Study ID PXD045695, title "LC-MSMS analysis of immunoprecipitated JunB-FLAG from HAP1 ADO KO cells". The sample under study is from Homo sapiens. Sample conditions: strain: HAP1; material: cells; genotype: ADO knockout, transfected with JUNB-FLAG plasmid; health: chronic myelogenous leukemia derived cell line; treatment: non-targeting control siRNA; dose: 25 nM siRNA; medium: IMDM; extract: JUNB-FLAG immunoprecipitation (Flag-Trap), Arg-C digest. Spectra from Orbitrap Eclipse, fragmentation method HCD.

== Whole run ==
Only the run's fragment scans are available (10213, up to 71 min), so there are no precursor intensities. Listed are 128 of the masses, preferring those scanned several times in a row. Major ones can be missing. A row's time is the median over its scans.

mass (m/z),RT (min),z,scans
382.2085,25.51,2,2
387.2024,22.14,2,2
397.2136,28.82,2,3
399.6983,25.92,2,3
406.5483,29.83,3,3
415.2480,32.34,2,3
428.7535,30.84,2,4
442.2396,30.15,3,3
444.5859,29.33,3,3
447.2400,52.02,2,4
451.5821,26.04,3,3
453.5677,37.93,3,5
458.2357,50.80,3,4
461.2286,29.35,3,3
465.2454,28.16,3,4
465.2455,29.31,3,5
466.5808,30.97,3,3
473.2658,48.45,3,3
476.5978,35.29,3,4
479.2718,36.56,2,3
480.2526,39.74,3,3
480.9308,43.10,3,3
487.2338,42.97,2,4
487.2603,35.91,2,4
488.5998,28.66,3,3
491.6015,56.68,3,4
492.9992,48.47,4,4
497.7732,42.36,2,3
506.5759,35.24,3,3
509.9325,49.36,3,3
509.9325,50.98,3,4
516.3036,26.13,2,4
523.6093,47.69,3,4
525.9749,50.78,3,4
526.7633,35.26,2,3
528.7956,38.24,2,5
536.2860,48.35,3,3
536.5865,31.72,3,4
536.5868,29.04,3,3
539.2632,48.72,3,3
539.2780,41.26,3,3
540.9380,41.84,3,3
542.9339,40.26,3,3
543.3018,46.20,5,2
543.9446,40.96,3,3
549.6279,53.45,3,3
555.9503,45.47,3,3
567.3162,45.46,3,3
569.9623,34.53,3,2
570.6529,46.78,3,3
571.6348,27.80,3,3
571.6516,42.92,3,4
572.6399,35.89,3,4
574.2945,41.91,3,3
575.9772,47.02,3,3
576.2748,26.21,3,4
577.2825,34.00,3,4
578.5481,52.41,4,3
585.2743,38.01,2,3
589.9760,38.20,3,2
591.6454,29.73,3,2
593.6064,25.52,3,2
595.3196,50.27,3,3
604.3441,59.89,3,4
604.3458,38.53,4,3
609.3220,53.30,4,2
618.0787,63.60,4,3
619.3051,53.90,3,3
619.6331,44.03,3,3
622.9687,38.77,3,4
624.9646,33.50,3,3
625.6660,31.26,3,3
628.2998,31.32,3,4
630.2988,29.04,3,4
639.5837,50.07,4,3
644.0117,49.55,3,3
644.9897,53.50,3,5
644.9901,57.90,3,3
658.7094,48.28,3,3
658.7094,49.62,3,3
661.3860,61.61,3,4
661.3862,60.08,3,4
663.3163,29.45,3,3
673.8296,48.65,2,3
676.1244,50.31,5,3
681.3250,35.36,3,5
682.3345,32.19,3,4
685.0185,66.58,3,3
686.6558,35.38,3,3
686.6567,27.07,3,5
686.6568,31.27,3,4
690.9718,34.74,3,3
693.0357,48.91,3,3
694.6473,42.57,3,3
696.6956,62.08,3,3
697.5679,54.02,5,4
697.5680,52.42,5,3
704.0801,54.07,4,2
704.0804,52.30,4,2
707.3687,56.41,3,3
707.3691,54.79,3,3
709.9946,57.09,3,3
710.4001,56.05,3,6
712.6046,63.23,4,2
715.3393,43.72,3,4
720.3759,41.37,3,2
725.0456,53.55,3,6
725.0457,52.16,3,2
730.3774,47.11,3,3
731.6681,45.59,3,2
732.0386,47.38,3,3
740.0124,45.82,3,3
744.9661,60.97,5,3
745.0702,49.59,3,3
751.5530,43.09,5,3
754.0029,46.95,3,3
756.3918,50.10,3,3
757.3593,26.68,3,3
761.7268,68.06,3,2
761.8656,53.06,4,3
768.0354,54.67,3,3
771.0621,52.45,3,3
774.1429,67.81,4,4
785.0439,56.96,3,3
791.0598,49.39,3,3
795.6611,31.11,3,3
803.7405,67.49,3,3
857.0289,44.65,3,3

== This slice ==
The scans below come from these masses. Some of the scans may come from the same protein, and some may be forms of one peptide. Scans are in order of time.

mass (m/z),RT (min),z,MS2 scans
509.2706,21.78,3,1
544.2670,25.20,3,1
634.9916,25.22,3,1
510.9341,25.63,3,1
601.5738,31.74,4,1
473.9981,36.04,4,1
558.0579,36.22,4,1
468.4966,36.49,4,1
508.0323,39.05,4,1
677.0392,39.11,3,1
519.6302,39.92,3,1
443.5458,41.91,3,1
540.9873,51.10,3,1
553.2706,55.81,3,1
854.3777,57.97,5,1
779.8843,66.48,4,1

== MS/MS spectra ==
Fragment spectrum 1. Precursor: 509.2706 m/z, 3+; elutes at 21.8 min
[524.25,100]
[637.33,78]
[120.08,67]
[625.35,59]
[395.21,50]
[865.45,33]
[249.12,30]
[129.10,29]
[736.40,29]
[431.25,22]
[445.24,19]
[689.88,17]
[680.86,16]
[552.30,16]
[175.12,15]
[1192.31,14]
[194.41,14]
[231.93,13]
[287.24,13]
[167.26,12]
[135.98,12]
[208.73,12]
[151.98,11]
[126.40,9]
Best candidate: FEKQKEVIEGYR
Match confidence: high
Other candidates: -
Source protein: Transforming acidic coiled-coil-containing protein 3 (TACC3, Q9Y6A5)
Explained peaks: 120.08: imm. F, 175.12: y1, 249.12: a2, 395.21: y3, 445.24: b7^2, 524.25: y4, 552.30: y9-H2O^2, 625.35: y10^2, 637.33: y5, 680.86: y11-H2O^2, 689.88: y11^2, 736.40: y6, 865.45: y7

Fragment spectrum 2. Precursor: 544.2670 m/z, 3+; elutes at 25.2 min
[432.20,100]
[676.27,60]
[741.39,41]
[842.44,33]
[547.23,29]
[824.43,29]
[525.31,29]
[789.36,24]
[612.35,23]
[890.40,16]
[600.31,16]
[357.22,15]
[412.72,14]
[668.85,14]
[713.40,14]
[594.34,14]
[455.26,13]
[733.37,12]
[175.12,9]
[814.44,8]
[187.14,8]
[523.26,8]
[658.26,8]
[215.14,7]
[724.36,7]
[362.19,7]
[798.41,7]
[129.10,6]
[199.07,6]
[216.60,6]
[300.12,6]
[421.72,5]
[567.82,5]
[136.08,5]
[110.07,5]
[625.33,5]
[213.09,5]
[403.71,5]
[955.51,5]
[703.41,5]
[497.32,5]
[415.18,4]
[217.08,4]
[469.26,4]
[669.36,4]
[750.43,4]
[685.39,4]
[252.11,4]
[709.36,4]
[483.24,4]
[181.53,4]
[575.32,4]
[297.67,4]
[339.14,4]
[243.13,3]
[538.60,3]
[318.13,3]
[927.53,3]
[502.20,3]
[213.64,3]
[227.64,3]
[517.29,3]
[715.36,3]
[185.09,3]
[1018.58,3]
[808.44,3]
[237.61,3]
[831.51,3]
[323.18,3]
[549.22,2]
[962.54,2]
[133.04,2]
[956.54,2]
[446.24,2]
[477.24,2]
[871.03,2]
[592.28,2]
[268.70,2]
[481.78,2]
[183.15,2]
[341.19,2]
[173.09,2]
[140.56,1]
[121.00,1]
Best candidate: RVTPASETLEDPC[Carbamidomethyl]R
Match confidence: high
Other candidates: -
Source protein: Transforming acidic coiled-coil-containing protein 3 (TACC3, Q9Y6A5)
Explained peaks: 133.04: imm. C(cam), 175.12: y1, 185.09: internal DP-CO, 187.14: internal TL-CO, 199.07: internal SE-H2O, 213.09: internal DP, 215.14: internal TL, 216.60: y3^2, 217.08: internal SE, 227.64: b4^2, 243.13: internal LE, 297.67: b6-H2O^2, 318.13: y2-NH3, 357.22: b3, 362.19: b7-H2O^2, 412.72: b8-H2O^2, 415.18: y3-NH3, 421.72: b8^2, 432.20: y3, 469.26: b9-H2O^2, 497.32: a5, 525.31: b5, 547.23: y4, 594.34: b6-H2O, 612.35: b6, 658.26: y5-H2O, 676.27: y5, 713.40: a7, 724.36: b7-NH3, 741.39: b7, 789.36: y6, 814.44: a8, 824.43: b8-H2O, 842.44: b8, 890.40: y7, 927.53: a9, 955.51: b9

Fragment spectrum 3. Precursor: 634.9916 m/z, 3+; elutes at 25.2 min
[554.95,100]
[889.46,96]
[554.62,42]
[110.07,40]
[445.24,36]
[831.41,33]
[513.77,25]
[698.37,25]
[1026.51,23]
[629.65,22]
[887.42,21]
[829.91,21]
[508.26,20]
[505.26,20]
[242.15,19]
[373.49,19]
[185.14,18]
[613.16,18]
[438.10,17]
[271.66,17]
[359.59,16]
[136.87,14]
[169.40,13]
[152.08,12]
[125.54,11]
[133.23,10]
Best candidate: LQHEAAVQHPSSIIGC[Carbamidomethyl]R
Match confidence: fairly high
Other candidates: -
Source protein: Queuosine-tRNA galactosyltransferase (B3GNTL1, Q67FW5)
Explained peaks: 110.07: imm. H, 242.15: b2, 445.24: y8^2, 505.26: y4, 508.26: b4, 513.77: y9^2, 554.62: y15^3, 698.37: y13^2, 831.41: y15^2, 889.46: y8, 1026.51: y9

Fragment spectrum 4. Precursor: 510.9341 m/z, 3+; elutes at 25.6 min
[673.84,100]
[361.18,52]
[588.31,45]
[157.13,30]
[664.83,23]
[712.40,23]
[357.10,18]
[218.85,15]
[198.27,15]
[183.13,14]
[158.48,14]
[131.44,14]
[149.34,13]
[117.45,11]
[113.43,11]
Best candidate: AIERLEGSSGGIGER
Match confidence: fairly high
Other candidates: -
Source protein: PAX3- and PAX7-binding protein 1 (PAXBP1, Q9Y5B6)
Explained peaks: 157.13: a2, 361.18: y3, 588.31: y6, 664.83: y13-H2O^2, 673.84: y13^2, 712.40: b6

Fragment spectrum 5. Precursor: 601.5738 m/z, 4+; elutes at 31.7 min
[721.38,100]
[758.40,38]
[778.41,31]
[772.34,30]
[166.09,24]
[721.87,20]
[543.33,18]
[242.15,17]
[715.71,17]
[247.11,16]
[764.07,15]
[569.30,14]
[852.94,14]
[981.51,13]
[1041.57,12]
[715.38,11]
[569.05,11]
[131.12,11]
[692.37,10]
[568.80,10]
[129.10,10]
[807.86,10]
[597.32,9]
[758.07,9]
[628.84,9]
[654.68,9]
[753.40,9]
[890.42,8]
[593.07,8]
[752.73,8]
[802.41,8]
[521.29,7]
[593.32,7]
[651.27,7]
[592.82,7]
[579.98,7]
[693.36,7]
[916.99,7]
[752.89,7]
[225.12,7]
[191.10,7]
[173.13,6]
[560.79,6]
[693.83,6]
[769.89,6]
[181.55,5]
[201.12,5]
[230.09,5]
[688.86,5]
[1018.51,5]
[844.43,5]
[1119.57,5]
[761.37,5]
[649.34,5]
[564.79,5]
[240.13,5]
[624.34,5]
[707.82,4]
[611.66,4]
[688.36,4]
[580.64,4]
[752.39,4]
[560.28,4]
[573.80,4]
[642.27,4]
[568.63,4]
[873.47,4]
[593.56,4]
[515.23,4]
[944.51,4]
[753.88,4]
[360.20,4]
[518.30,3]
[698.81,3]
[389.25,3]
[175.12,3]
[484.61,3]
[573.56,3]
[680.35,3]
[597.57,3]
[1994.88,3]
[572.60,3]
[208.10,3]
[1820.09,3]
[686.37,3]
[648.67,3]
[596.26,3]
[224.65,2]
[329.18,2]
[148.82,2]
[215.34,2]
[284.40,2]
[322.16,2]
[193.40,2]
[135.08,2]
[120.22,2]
Best candidate: IQSLEKTVEQKTKENEELTR
Match confidence: high
Other candidates: -
Source protein: Transforming acidic coiled-coil-containing protein 3 (TACC3, Q9Y6A5)
Explained peaks: 175.12: y1, 225.12: b2-NH3, 242.15: b2, 329.18: b3, 389.25: y3, 518.30: y4, 560.28: y9^2, 597.32: parent-NH3^4, 597.57: parent-NH3^4 13C, 611.66: y15^3, 624.34: y10^2, 654.68: y16^3, 688.36: y11^2, 688.86: y11^2 13C, 692.37: y17^3, 721.38: y18^3, 752.89: y12^2, 753.40: y12^2 13C, 761.37: y6, 764.07: y19^3, 802.41: y13^2, 844.43: y14-NH3^2, 852.94: y14^2, 890.42: y7, 916.99: y15^2, 981.51: y16^2, 1018.51: y8, 1119.57: y9

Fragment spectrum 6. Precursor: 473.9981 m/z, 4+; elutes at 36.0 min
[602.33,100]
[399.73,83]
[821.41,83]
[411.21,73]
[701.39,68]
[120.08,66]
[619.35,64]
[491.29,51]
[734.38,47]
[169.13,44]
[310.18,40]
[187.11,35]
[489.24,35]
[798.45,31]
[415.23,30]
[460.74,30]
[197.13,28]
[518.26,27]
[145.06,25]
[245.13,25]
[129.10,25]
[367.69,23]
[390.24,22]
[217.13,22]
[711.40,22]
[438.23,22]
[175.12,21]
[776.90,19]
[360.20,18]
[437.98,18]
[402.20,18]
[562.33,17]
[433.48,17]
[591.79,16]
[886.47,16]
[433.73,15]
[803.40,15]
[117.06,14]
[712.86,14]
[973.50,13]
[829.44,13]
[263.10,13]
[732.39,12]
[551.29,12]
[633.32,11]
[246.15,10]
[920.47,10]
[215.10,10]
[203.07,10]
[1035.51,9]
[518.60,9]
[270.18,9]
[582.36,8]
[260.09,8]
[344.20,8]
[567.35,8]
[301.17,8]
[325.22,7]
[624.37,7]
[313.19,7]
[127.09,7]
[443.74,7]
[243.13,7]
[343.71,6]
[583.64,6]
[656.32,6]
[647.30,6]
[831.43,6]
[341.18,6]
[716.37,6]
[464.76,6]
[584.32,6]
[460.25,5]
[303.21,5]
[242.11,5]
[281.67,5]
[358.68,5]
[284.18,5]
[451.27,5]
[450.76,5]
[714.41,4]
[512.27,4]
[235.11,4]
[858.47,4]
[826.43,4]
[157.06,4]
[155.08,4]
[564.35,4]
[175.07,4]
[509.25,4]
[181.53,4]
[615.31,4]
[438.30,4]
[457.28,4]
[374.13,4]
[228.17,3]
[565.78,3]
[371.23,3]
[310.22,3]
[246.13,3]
Best candidate: SGPVKLEFDVSDGATSKR
Match confidence: high
Other candidates: -
Source protein: Transforming acidic coiled-coil-containing protein 3 (TACC3, Q9Y6A5)
Explained peaks: 117.06: a2, 120.08: imm. F, 127.09: internal GP-CO, 145.06: b2, 155.08: internal GP, 169.13: internal PV-CO, 175.07: internal SD-CO, 175.12: y1, 187.11: internal VS, 197.13: internal PV, 203.07: internal SD, 215.10: internal DV, 228.17: internal VK, 235.11: internal FD-CO, 242.11: b3, 243.13: internal LE, 246.15: y4^2, 260.09: internal SDG, 263.10: internal FD, 281.67: y5^2, 301.17: y6-H2O^2, 303.21: y2, 310.18: y6^2, 313.19: a4, 325.22: internal PVK, 341.18: b4, 358.68: y7-H2O^2, 367.69: y7^2, 371.23: internal KLE, 390.24: y3, 402.20: y8-H2O^2, 411.21: y8^2, 437.98: y16^4, 438.23: y16^4 13C, 451.27: b5-H2O, 460.74: y9^2, 491.29: y4, 509.25: y10-H2O^2, 518.26: y10^2, 551.29: y15^3, 562.33: y5, 564.35: b6-H2O, 567.35: internal PVKLE, 582.36: b6, 583.64: y16^3, 591.79: y11^2, 602.33: y6-NH3, 619.35: y6, 647.30: y12-H2O^2, 711.40: b7, 712.86: y13^2, 716.37: y7-H2O, 734.38: y7, 776.90: y14^2, 803.40: y8-H2O, 821.41: y8, 826.43: y15^2, 858.47: b8, 920.47: y9, 973.50: b9, 1035.51: y10
Likely also present: FPVLEGQR, charge 2, m/z 473.26; its peaks: 245.13: b2, 344.20: b3, 360.20: y3, 457.28: b4, 489.24: y4, 701.39: y6, 798.45: y7

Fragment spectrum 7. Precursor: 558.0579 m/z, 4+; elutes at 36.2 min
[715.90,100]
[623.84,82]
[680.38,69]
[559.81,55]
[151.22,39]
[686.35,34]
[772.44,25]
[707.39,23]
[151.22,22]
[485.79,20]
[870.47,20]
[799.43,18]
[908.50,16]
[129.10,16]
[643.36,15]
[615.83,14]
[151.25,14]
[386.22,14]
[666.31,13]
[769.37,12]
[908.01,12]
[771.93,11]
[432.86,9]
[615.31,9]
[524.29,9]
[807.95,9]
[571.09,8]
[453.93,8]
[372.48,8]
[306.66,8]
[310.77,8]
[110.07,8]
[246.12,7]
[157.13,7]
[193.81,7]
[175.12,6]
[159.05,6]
Best candidate: SKAQAEALALQASLRKEQMR
Match confidence: fairly high
Other candidates: -
Source protein: Transforming acidic coiled-coil-containing protein 3 (TACC3, Q9Y6A5)
Explained peaks: 175.12: y1, 453.93: y11^3, 524.29: y8^2, 559.81: y9^2, 615.31: b6, 623.84: y10^2, 680.38: y11^2, 686.35: b7, 707.39: y12-NH3^2, 715.90: y12^2, 772.44: y13^2, 799.43: b8, 807.95: y14^2, 870.47: b9, 908.01: y16^2

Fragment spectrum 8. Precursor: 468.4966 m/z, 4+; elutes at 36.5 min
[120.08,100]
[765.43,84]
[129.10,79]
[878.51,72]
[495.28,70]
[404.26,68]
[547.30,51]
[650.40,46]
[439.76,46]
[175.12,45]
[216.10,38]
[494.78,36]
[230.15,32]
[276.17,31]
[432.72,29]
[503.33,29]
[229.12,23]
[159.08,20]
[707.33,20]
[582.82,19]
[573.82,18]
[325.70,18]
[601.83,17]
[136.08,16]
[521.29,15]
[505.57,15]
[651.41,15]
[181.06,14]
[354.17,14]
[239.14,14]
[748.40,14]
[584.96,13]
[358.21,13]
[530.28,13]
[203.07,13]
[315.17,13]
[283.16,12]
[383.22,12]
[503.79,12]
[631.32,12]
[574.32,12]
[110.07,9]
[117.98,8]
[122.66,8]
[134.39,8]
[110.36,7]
Best candidate: TKQFSDASQLDFVKTR
Match confidence: high
Other candidates: -
Source protein: Partitioning defective 3 homolog (PARD3, Q8TEW0)
Explained peaks: 120.08: imm. F, 159.08: internal AS, 175.12: y1, 203.07: internal SD, 216.10: internal SQ, 229.12: internal LD, 230.15: b2, 276.17: y2, 325.70: y5^2, 354.17: b6^2, 358.21: b3, 383.22: y6^2, 404.26: y3, 439.76: y7^2, 494.78: y8-H2O^2, 495.28: y8-NH3^2, 503.33: y4, 503.79: y8^2, 547.30: y9^2, 573.82: y10-H2O^2, 574.32: y10-NH3^2, 582.82: y10^2, 650.40: y5, 707.33: b6, 748.40: y6-NH3, 765.43: y6, 878.51: y7

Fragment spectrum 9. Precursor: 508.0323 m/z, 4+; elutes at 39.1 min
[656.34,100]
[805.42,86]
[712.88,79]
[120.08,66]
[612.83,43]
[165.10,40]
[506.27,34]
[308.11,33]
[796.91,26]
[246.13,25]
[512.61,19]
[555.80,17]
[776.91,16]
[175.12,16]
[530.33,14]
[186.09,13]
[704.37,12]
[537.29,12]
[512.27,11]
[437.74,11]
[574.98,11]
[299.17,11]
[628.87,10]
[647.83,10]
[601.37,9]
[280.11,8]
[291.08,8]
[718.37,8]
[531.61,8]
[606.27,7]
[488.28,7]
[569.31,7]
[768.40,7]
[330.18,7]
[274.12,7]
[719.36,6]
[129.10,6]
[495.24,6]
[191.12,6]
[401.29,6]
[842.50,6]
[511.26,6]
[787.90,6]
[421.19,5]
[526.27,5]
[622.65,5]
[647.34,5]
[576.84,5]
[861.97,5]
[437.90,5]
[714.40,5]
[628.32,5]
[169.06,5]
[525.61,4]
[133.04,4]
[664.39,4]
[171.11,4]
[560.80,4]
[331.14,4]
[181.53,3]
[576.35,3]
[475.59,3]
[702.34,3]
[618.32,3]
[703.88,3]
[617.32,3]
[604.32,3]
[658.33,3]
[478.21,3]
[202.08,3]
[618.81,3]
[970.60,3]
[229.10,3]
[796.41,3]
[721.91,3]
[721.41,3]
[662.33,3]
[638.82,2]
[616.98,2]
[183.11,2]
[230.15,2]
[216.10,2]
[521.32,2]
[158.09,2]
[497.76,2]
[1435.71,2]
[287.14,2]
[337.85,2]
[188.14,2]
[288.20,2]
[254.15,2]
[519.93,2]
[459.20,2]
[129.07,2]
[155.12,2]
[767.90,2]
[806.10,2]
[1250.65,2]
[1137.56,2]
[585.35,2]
Best candidate: TKQTENASQAKQLAELLR
Match confidence: high
Other candidates: -
Source protein: Methylcytosine dioxygenase TET2 (TET2, Q6N021)
Explained peaks: 158.09: y1-NH3, 175.12: y1, 230.15: b2, 288.20: y2, 401.29: y3, 521.32: y9^2, 530.33: y4, 576.35: y10-H2O^2, 576.84: y10-NH3^2, 585.35: y10^2, 601.37: y5, 628.87: y11^2, 658.33: b12^2, 664.39: y12^2, 702.34: b6, 721.41: y13^2, 721.91: y13^2 13C, 842.50: y7, 970.60: y8
Likely also present: FC[Carbamidomethyl]LGQLSNVHRTEAIER, charge 4, m/z 508.26; its peaks: 308.11: b2, 421.19: b3, 478.21: b4, 488.28: y4, 606.27: b5, 617.32: y5, 718.37: y6

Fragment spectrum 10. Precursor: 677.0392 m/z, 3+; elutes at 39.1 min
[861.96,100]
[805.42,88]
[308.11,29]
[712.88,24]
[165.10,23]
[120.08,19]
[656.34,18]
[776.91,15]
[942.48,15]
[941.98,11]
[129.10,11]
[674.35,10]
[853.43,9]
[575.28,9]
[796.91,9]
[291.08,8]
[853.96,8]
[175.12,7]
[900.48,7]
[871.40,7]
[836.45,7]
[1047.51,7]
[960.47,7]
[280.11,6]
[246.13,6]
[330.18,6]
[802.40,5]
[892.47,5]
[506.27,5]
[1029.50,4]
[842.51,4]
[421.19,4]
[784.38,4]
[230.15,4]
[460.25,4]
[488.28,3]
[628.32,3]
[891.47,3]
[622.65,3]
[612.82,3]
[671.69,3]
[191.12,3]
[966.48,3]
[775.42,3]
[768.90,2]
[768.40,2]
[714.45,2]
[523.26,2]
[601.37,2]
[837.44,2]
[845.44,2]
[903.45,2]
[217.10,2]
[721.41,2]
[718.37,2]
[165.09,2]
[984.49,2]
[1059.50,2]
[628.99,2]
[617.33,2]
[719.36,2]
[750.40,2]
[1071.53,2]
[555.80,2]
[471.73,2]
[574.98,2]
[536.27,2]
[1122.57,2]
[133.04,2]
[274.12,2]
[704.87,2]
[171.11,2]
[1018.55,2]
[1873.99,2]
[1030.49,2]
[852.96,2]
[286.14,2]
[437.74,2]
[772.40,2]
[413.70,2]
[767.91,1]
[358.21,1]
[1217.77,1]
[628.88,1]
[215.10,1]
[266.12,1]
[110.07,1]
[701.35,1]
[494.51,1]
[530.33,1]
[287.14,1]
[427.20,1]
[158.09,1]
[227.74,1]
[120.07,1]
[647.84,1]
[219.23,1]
Same neutral mass as scan 9, at another charge and at about the same time. Shared peaks include that scan's b2, y1, y4, y5, y7, y11^2 and y13^2.
Best candidate: TKQTENASQAKQLAELLR
Match confidence: fairly high
Other candidates: -
Source protein: Methylcytosine dioxygenase TET2 (TET2, Q6N021)
Explained peaks: 158.09: y1-NH3, 175.12: y1, 230.15: b2, 286.14: b5-NH3^2, 358.21: b3, 530.33: y4, 601.37: y5, 628.88: y11^2, 712.88: y13-NH3^2, 714.45: y6, 721.41: y13^2, 750.40: b14^2, 776.91: y14-H2O^2, 836.45: y15^2, 842.51: y7, 891.47: y16-H2O^2, 900.48: y16^2, 1059.50: b10
Likely also present: NLHQSGFSLSGTQVDEGVR, charge 3, m/z 677.67; its peaks: 460.25: y4, 575.28: y5, 674.35: y6, 784.38: b7, 802.40: y7, 871.40: b8, 903.45: y8, 960.47: y9, 984.49: b9, 1047.51: y10

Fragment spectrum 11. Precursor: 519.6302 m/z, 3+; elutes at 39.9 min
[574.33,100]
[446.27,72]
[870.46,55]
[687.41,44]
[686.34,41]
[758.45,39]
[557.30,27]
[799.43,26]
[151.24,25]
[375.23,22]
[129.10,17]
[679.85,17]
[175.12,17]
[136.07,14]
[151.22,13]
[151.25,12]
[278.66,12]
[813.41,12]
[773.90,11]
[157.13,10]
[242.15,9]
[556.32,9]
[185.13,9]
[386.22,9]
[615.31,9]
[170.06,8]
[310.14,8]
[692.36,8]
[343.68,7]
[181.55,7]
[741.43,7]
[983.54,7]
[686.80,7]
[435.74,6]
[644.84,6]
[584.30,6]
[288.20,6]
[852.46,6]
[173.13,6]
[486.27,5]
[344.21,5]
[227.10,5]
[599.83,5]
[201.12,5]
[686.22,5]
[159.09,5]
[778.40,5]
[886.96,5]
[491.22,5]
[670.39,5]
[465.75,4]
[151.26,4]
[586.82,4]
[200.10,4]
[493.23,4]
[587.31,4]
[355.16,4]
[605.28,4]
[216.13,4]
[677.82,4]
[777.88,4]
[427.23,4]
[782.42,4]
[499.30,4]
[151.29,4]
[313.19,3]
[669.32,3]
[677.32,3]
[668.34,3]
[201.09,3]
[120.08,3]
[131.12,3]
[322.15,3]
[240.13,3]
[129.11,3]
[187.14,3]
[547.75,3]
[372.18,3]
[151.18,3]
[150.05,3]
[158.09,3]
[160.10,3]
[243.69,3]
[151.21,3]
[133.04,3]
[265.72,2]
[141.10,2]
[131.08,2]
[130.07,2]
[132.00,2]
Against scan 7, the neutral mass is about 672.33 Da lighter. The peaks in common include scan 7's b6, b7, b8, b9 and y1. Shifted by that mass, divided by the ion's charge: scan 7's y11^2 to 344.21 (y6^2 here).
Best candidate: SKAQAEALALQASLR
Match confidence: fairly high
Other candidates: -
Source protein: Transforming acidic coiled-coil-containing protein 3 (TACC3, Q9Y6A5)
Explained peaks: 157.13: internal AL-CO, 158.09: y1-NH3, 173.13: internal SL-CO, 175.12: y1, 185.13: internal AL, 200.10: internal AQ, 201.09: internal AE, 201.12: internal SL, 216.13: b2, 242.15: internal LQ, 278.66: y5-H2O^2, 288.20: y2, 343.68: b7^2, 344.21: y6^2, 375.23: y3, 435.74: b9^2, 446.27: y4, 486.27: b5, 557.30: y5-NH3, 574.33: y5, 615.31: b6, 668.34: b7-H2O, 669.32: b7-NH3, 670.39: y6-NH3, 686.34: b7, 687.41: y6, 741.43: y7-NH3, 758.45: y7, 799.43: b8, 852.46: b9-H2O, 870.46: b9

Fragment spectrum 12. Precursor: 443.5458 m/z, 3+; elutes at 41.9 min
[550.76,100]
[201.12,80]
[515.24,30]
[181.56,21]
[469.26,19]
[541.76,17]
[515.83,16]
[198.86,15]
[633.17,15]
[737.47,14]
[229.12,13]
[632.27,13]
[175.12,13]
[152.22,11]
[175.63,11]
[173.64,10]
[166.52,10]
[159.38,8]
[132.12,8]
Best candidate: DLASSRDDFFR
Match confidence: fairly high
Other candidates: -
Source protein: Protein FAM171A2 (FAM171A2, A8MVW0)
Explained peaks: 175.12: y1, 201.12: a2, 229.12: b2, 469.26: y3, 515.24: y8^2, 541.76: y9-H2O^2, 550.76: y9^2

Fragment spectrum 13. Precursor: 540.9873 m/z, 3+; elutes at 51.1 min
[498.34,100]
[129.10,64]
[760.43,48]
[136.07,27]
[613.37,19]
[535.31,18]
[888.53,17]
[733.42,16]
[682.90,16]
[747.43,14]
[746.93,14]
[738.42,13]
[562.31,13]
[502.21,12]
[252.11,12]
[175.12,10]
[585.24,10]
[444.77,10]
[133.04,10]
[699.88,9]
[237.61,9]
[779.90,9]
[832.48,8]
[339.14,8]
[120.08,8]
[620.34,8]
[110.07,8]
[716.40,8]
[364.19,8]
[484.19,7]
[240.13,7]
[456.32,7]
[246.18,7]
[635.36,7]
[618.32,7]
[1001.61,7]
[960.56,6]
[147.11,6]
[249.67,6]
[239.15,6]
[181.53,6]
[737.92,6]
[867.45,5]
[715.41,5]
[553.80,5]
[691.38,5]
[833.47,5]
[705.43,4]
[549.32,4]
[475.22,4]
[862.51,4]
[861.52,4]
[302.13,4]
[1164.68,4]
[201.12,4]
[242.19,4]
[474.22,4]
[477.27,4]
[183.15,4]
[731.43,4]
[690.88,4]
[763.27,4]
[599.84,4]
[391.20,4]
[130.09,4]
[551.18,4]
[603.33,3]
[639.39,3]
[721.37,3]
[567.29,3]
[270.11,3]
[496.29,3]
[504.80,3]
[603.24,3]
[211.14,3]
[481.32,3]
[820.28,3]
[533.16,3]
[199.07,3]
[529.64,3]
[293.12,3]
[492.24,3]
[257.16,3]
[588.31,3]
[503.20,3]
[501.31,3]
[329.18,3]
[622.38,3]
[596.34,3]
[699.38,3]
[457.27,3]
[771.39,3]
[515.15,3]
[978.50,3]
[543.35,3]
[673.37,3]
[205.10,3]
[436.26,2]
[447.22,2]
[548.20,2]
Best candidate: KQSLYLKFDPLLR
Match confidence: high
Other candidates: -
Source protein: Transforming acidic coiled-coil-containing protein 3 (TACC3, Q9Y6A5)
Explained peaks: 120.08: b2-H2O^2, 136.07: imm. Y, 175.12: y1, 183.15: internal PL-CO, 201.12: internal SL, 211.14: internal PL, 239.15: b2-H2O, 240.13: b2-NH3, 242.19: internal LK, 249.67: y4^2, 257.16: b2, 329.18: internal QSL, 364.19: internal SLY, 391.20: internal KFD, 436.26: y7-NH3^2, 444.77: y7^2, 457.27: b4, 477.27: internal SLYL, 481.32: y4-NH3, 492.24: internal QSLY, 496.29: b8-NH3^2, 498.34: y4, 501.31: y8^2, 504.80: b8^2, 535.31: parent-NH3^3, 553.80: b9-NH3^2, 562.31: b9^2, 596.34: y5-NH3, 613.37: y5, 620.34: b5, 639.39: y10^2, 682.90: y11^2, 705.43: a6, 715.41: b6-H2O, 716.40: b6-NH3, 733.42: b6, 737.92: y12-H2O^2, 738.42: y12-NH3^2, 746.93: y12^2, 747.43: y12^2 13C, 760.43: y6, 861.52: b7, 888.53: y7, 1001.61: y8, 1164.68: y9

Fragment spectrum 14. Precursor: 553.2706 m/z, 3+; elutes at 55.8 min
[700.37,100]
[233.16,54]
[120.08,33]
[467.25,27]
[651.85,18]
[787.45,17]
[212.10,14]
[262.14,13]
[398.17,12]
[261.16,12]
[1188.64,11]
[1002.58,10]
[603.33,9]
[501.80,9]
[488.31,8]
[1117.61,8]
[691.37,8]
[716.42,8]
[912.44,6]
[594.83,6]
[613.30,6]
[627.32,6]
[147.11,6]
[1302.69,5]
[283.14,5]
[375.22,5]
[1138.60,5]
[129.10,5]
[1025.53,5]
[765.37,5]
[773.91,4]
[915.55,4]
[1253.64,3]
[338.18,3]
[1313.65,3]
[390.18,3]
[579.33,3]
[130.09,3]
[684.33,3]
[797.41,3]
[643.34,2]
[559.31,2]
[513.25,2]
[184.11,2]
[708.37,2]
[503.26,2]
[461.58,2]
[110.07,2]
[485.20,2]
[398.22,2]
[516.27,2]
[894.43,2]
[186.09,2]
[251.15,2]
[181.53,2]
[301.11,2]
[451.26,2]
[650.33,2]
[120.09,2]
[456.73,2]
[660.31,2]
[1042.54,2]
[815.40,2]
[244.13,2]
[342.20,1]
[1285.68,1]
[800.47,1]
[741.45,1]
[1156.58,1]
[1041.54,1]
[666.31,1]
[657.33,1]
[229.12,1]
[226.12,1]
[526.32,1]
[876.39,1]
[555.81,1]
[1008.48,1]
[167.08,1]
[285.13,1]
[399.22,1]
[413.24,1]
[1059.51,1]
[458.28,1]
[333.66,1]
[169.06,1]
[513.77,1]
Best candidate: SLHLQEGQDFLHFS
Match confidence: fairly high
Other candidates: -
Source protein: Queuosine-tRNA galactosyltransferase (B3GNTL1, Q67FW5)
Explained peaks: 110.07: imm. H, 120.08: imm. F, 338.18: b3, 390.18: y3, 451.26: b4, 503.26: y4, 579.33: b5, 650.33: y5, 708.37: b6, 876.39: y7-NH3, 1008.48: b9

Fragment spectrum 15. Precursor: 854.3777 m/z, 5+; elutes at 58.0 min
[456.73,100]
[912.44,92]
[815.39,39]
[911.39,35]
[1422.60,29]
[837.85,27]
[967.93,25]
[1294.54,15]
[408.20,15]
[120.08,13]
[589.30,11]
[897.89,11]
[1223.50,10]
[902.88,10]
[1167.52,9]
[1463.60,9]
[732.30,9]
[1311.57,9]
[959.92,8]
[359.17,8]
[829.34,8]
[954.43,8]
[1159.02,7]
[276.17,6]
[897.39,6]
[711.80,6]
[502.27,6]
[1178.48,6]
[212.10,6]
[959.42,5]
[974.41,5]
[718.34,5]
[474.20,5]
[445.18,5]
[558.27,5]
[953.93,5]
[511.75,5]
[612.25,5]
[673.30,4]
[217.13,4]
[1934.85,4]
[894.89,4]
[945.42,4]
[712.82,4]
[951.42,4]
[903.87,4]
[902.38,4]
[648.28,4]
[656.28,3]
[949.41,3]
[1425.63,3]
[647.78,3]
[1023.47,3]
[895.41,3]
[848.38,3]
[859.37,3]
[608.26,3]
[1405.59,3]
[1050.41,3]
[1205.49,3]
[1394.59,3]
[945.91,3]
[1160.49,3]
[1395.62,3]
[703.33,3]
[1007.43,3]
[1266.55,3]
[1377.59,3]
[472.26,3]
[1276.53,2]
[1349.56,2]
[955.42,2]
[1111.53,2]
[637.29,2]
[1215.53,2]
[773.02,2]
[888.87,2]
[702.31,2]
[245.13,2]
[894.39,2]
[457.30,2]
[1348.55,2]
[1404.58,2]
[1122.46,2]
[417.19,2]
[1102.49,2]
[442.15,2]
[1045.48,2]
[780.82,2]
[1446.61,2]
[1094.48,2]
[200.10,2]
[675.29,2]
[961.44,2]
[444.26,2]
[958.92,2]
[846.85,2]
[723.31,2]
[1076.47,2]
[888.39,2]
Best candidate: GSYHLDWDKMDDPNFIPFGGDTKSGC[Carbamidomethyl]SEAQPPESPETR
Match confidence: high
Other candidates: -
Source protein: Transforming acidic coiled-coil-containing protein 3 (TACC3, Q9Y6A5)
Explained peaks: 120.08: imm. F, 200.10: internal AQ, 212.10: internal PN, 217.13: internal PF-CO, 245.13: internal PF, 276.17: y2, 359.17: internal PNF, 408.20: y7^2, 417.19: a4, 445.18: b4, 456.73: y8^2, 472.26: internal PNFI, 474.20: internal DPNF, 502.27: y4, 511.75: y9-H2O^2, 558.27: b5, 589.30: y5, 637.29: internal PPESPE, 673.30: b6, 718.34: y6, 732.30: b12^2, 780.82: b13^2, 815.39: y7, 829.34: b14-NH3^2, 837.85: b14^2, 859.37: b7, 895.41: y8-NH3, 902.38: b15-H2O^2, 902.88: b15-NH3^2, 911.39: b15^2, 912.44: y8, 958.92: b16-H2O^2, 959.42: b16-NH3^2, 959.92: b16-NH3^2 13C, 967.93: b16^2, 974.41: b8, 1023.47: y9-NH3, 1111.53: y10, 1167.52: y22^2, 1215.53: b10-H2O, 1463.60: b12, 1934.85: b16

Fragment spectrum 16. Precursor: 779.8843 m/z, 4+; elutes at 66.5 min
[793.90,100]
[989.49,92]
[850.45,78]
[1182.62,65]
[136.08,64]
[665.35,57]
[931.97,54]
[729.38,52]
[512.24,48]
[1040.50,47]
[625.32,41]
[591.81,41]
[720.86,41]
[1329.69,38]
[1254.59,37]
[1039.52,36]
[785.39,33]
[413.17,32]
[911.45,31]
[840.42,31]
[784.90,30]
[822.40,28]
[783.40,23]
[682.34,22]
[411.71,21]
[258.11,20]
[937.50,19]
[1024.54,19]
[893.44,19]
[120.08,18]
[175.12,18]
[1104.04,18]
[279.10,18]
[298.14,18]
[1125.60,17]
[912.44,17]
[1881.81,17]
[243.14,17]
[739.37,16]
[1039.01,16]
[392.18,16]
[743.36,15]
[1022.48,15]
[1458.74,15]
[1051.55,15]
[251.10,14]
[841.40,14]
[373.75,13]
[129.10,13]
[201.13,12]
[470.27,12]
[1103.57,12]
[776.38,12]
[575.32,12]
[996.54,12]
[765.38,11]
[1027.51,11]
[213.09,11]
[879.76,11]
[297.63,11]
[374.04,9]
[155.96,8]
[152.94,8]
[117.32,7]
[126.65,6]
Best candidate: DPAEVLGTGAEVDYLEQFGTSSFKESALR
Match confidence: low
Other candidates: PDAEVLGTGAEVDYLEQFGTSSFKESALR, very low
These differ by one swap of neighbours.
Source protein: Transforming acidic coiled-coil-containing protein 3 (TACC3, Q9Y6A5), if the peptide is right
Explained peaks for the first candidate: 120.08: imm. F, 136.08: imm. Y, 175.12: y1, 213.09: b2, 243.14: internal LE, 251.10: internal DY-CO, 258.11: internal EQ, 279.10: internal DY, 298.14: internal PAE, 392.18: internal DYL, 413.17: b4, 512.24: b5, 575.32: y5, 591.81: y11^2, 625.32: b6, 665.35: y12^2, 682.34: b7, 720.86: y13-NH3^2, 729.38: y13^2, 765.38: b8-H2O, 783.40: b8, 784.90: y14-H2O^2, 785.39: y14-NH3^2, 793.90: y14^2, 822.40: b9-H2O, 840.42: b9, 850.45: y15^2, 893.44: b10-H2O, 911.45: b10, 931.97: y16^2, 937.50: y8, 989.49: y17^2, 1022.48: b11-H2O, 1024.54: y9, 1039.01: y18^2, 1040.50: b11, 1125.60: y10, 1182.62: y11, 1254.59: b13, 1329.69: y12

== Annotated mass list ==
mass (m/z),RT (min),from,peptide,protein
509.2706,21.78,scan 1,FEKQKEVIEGYR,TACC3
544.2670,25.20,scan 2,RVTPASETLEDPC[Carbamidomethyl]R,TACC3
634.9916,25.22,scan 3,LQHEAAVQHPSSIIGC[Carbamidomethyl]R,B3GNTL1
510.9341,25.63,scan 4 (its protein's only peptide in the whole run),AIERLEGSSGGIGER,PAXBP1 (rests on one peptide)
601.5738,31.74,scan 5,IQSLEKTVEQKTKENEELTR,TACC3
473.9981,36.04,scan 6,SGPVKLEFDVSDGATSKR,TACC3
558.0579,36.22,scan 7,SKAQAEALALQASLRKEQMR,TACC3
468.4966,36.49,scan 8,TKQFSDASQLDFVKTR,PARD3
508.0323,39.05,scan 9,TKQTENASQAKQLAELLR,TET2
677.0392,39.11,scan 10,TKQTENASQAKQLAELLR,TET2
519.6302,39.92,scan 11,SKAQAEALALQASLR,TACC3
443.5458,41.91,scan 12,DLASSRDDFFR,FAM171A2
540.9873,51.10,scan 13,KQSLYLKFDPLLR,TACC3
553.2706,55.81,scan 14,SLHLQEGQDFLHFS,B3GNTL1
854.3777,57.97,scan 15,GSYHLDWDKMDDPNFIPFGGDTKSGC[Carbamidomethyl]SEAQPPESPETR,TACC3
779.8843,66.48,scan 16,DPAEVLGTGAEVDYLEQFGTSSFKESALR (uncertain),"TACC3, if the peptide is right"

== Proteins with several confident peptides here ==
- Scans 1, 2, 5, 6, 7, 11, 13 and 15: 8 peptides of Transforming acidic coiled-coil-containing protein 3 (TACC3, Q9Y6A5). These scans cover residues 194-207, 333-350, 401-438, 556-568, 729-740 and 787-826 of its 838 residues. Scan 16 may belong here too.
- Scans 3 and 14: 2 peptides of Queuosine-tRNA galactosyltransferase (B3GNTL1, Q67FW5). These scans cover residues 110-126 and 333-346 of its 346 residues.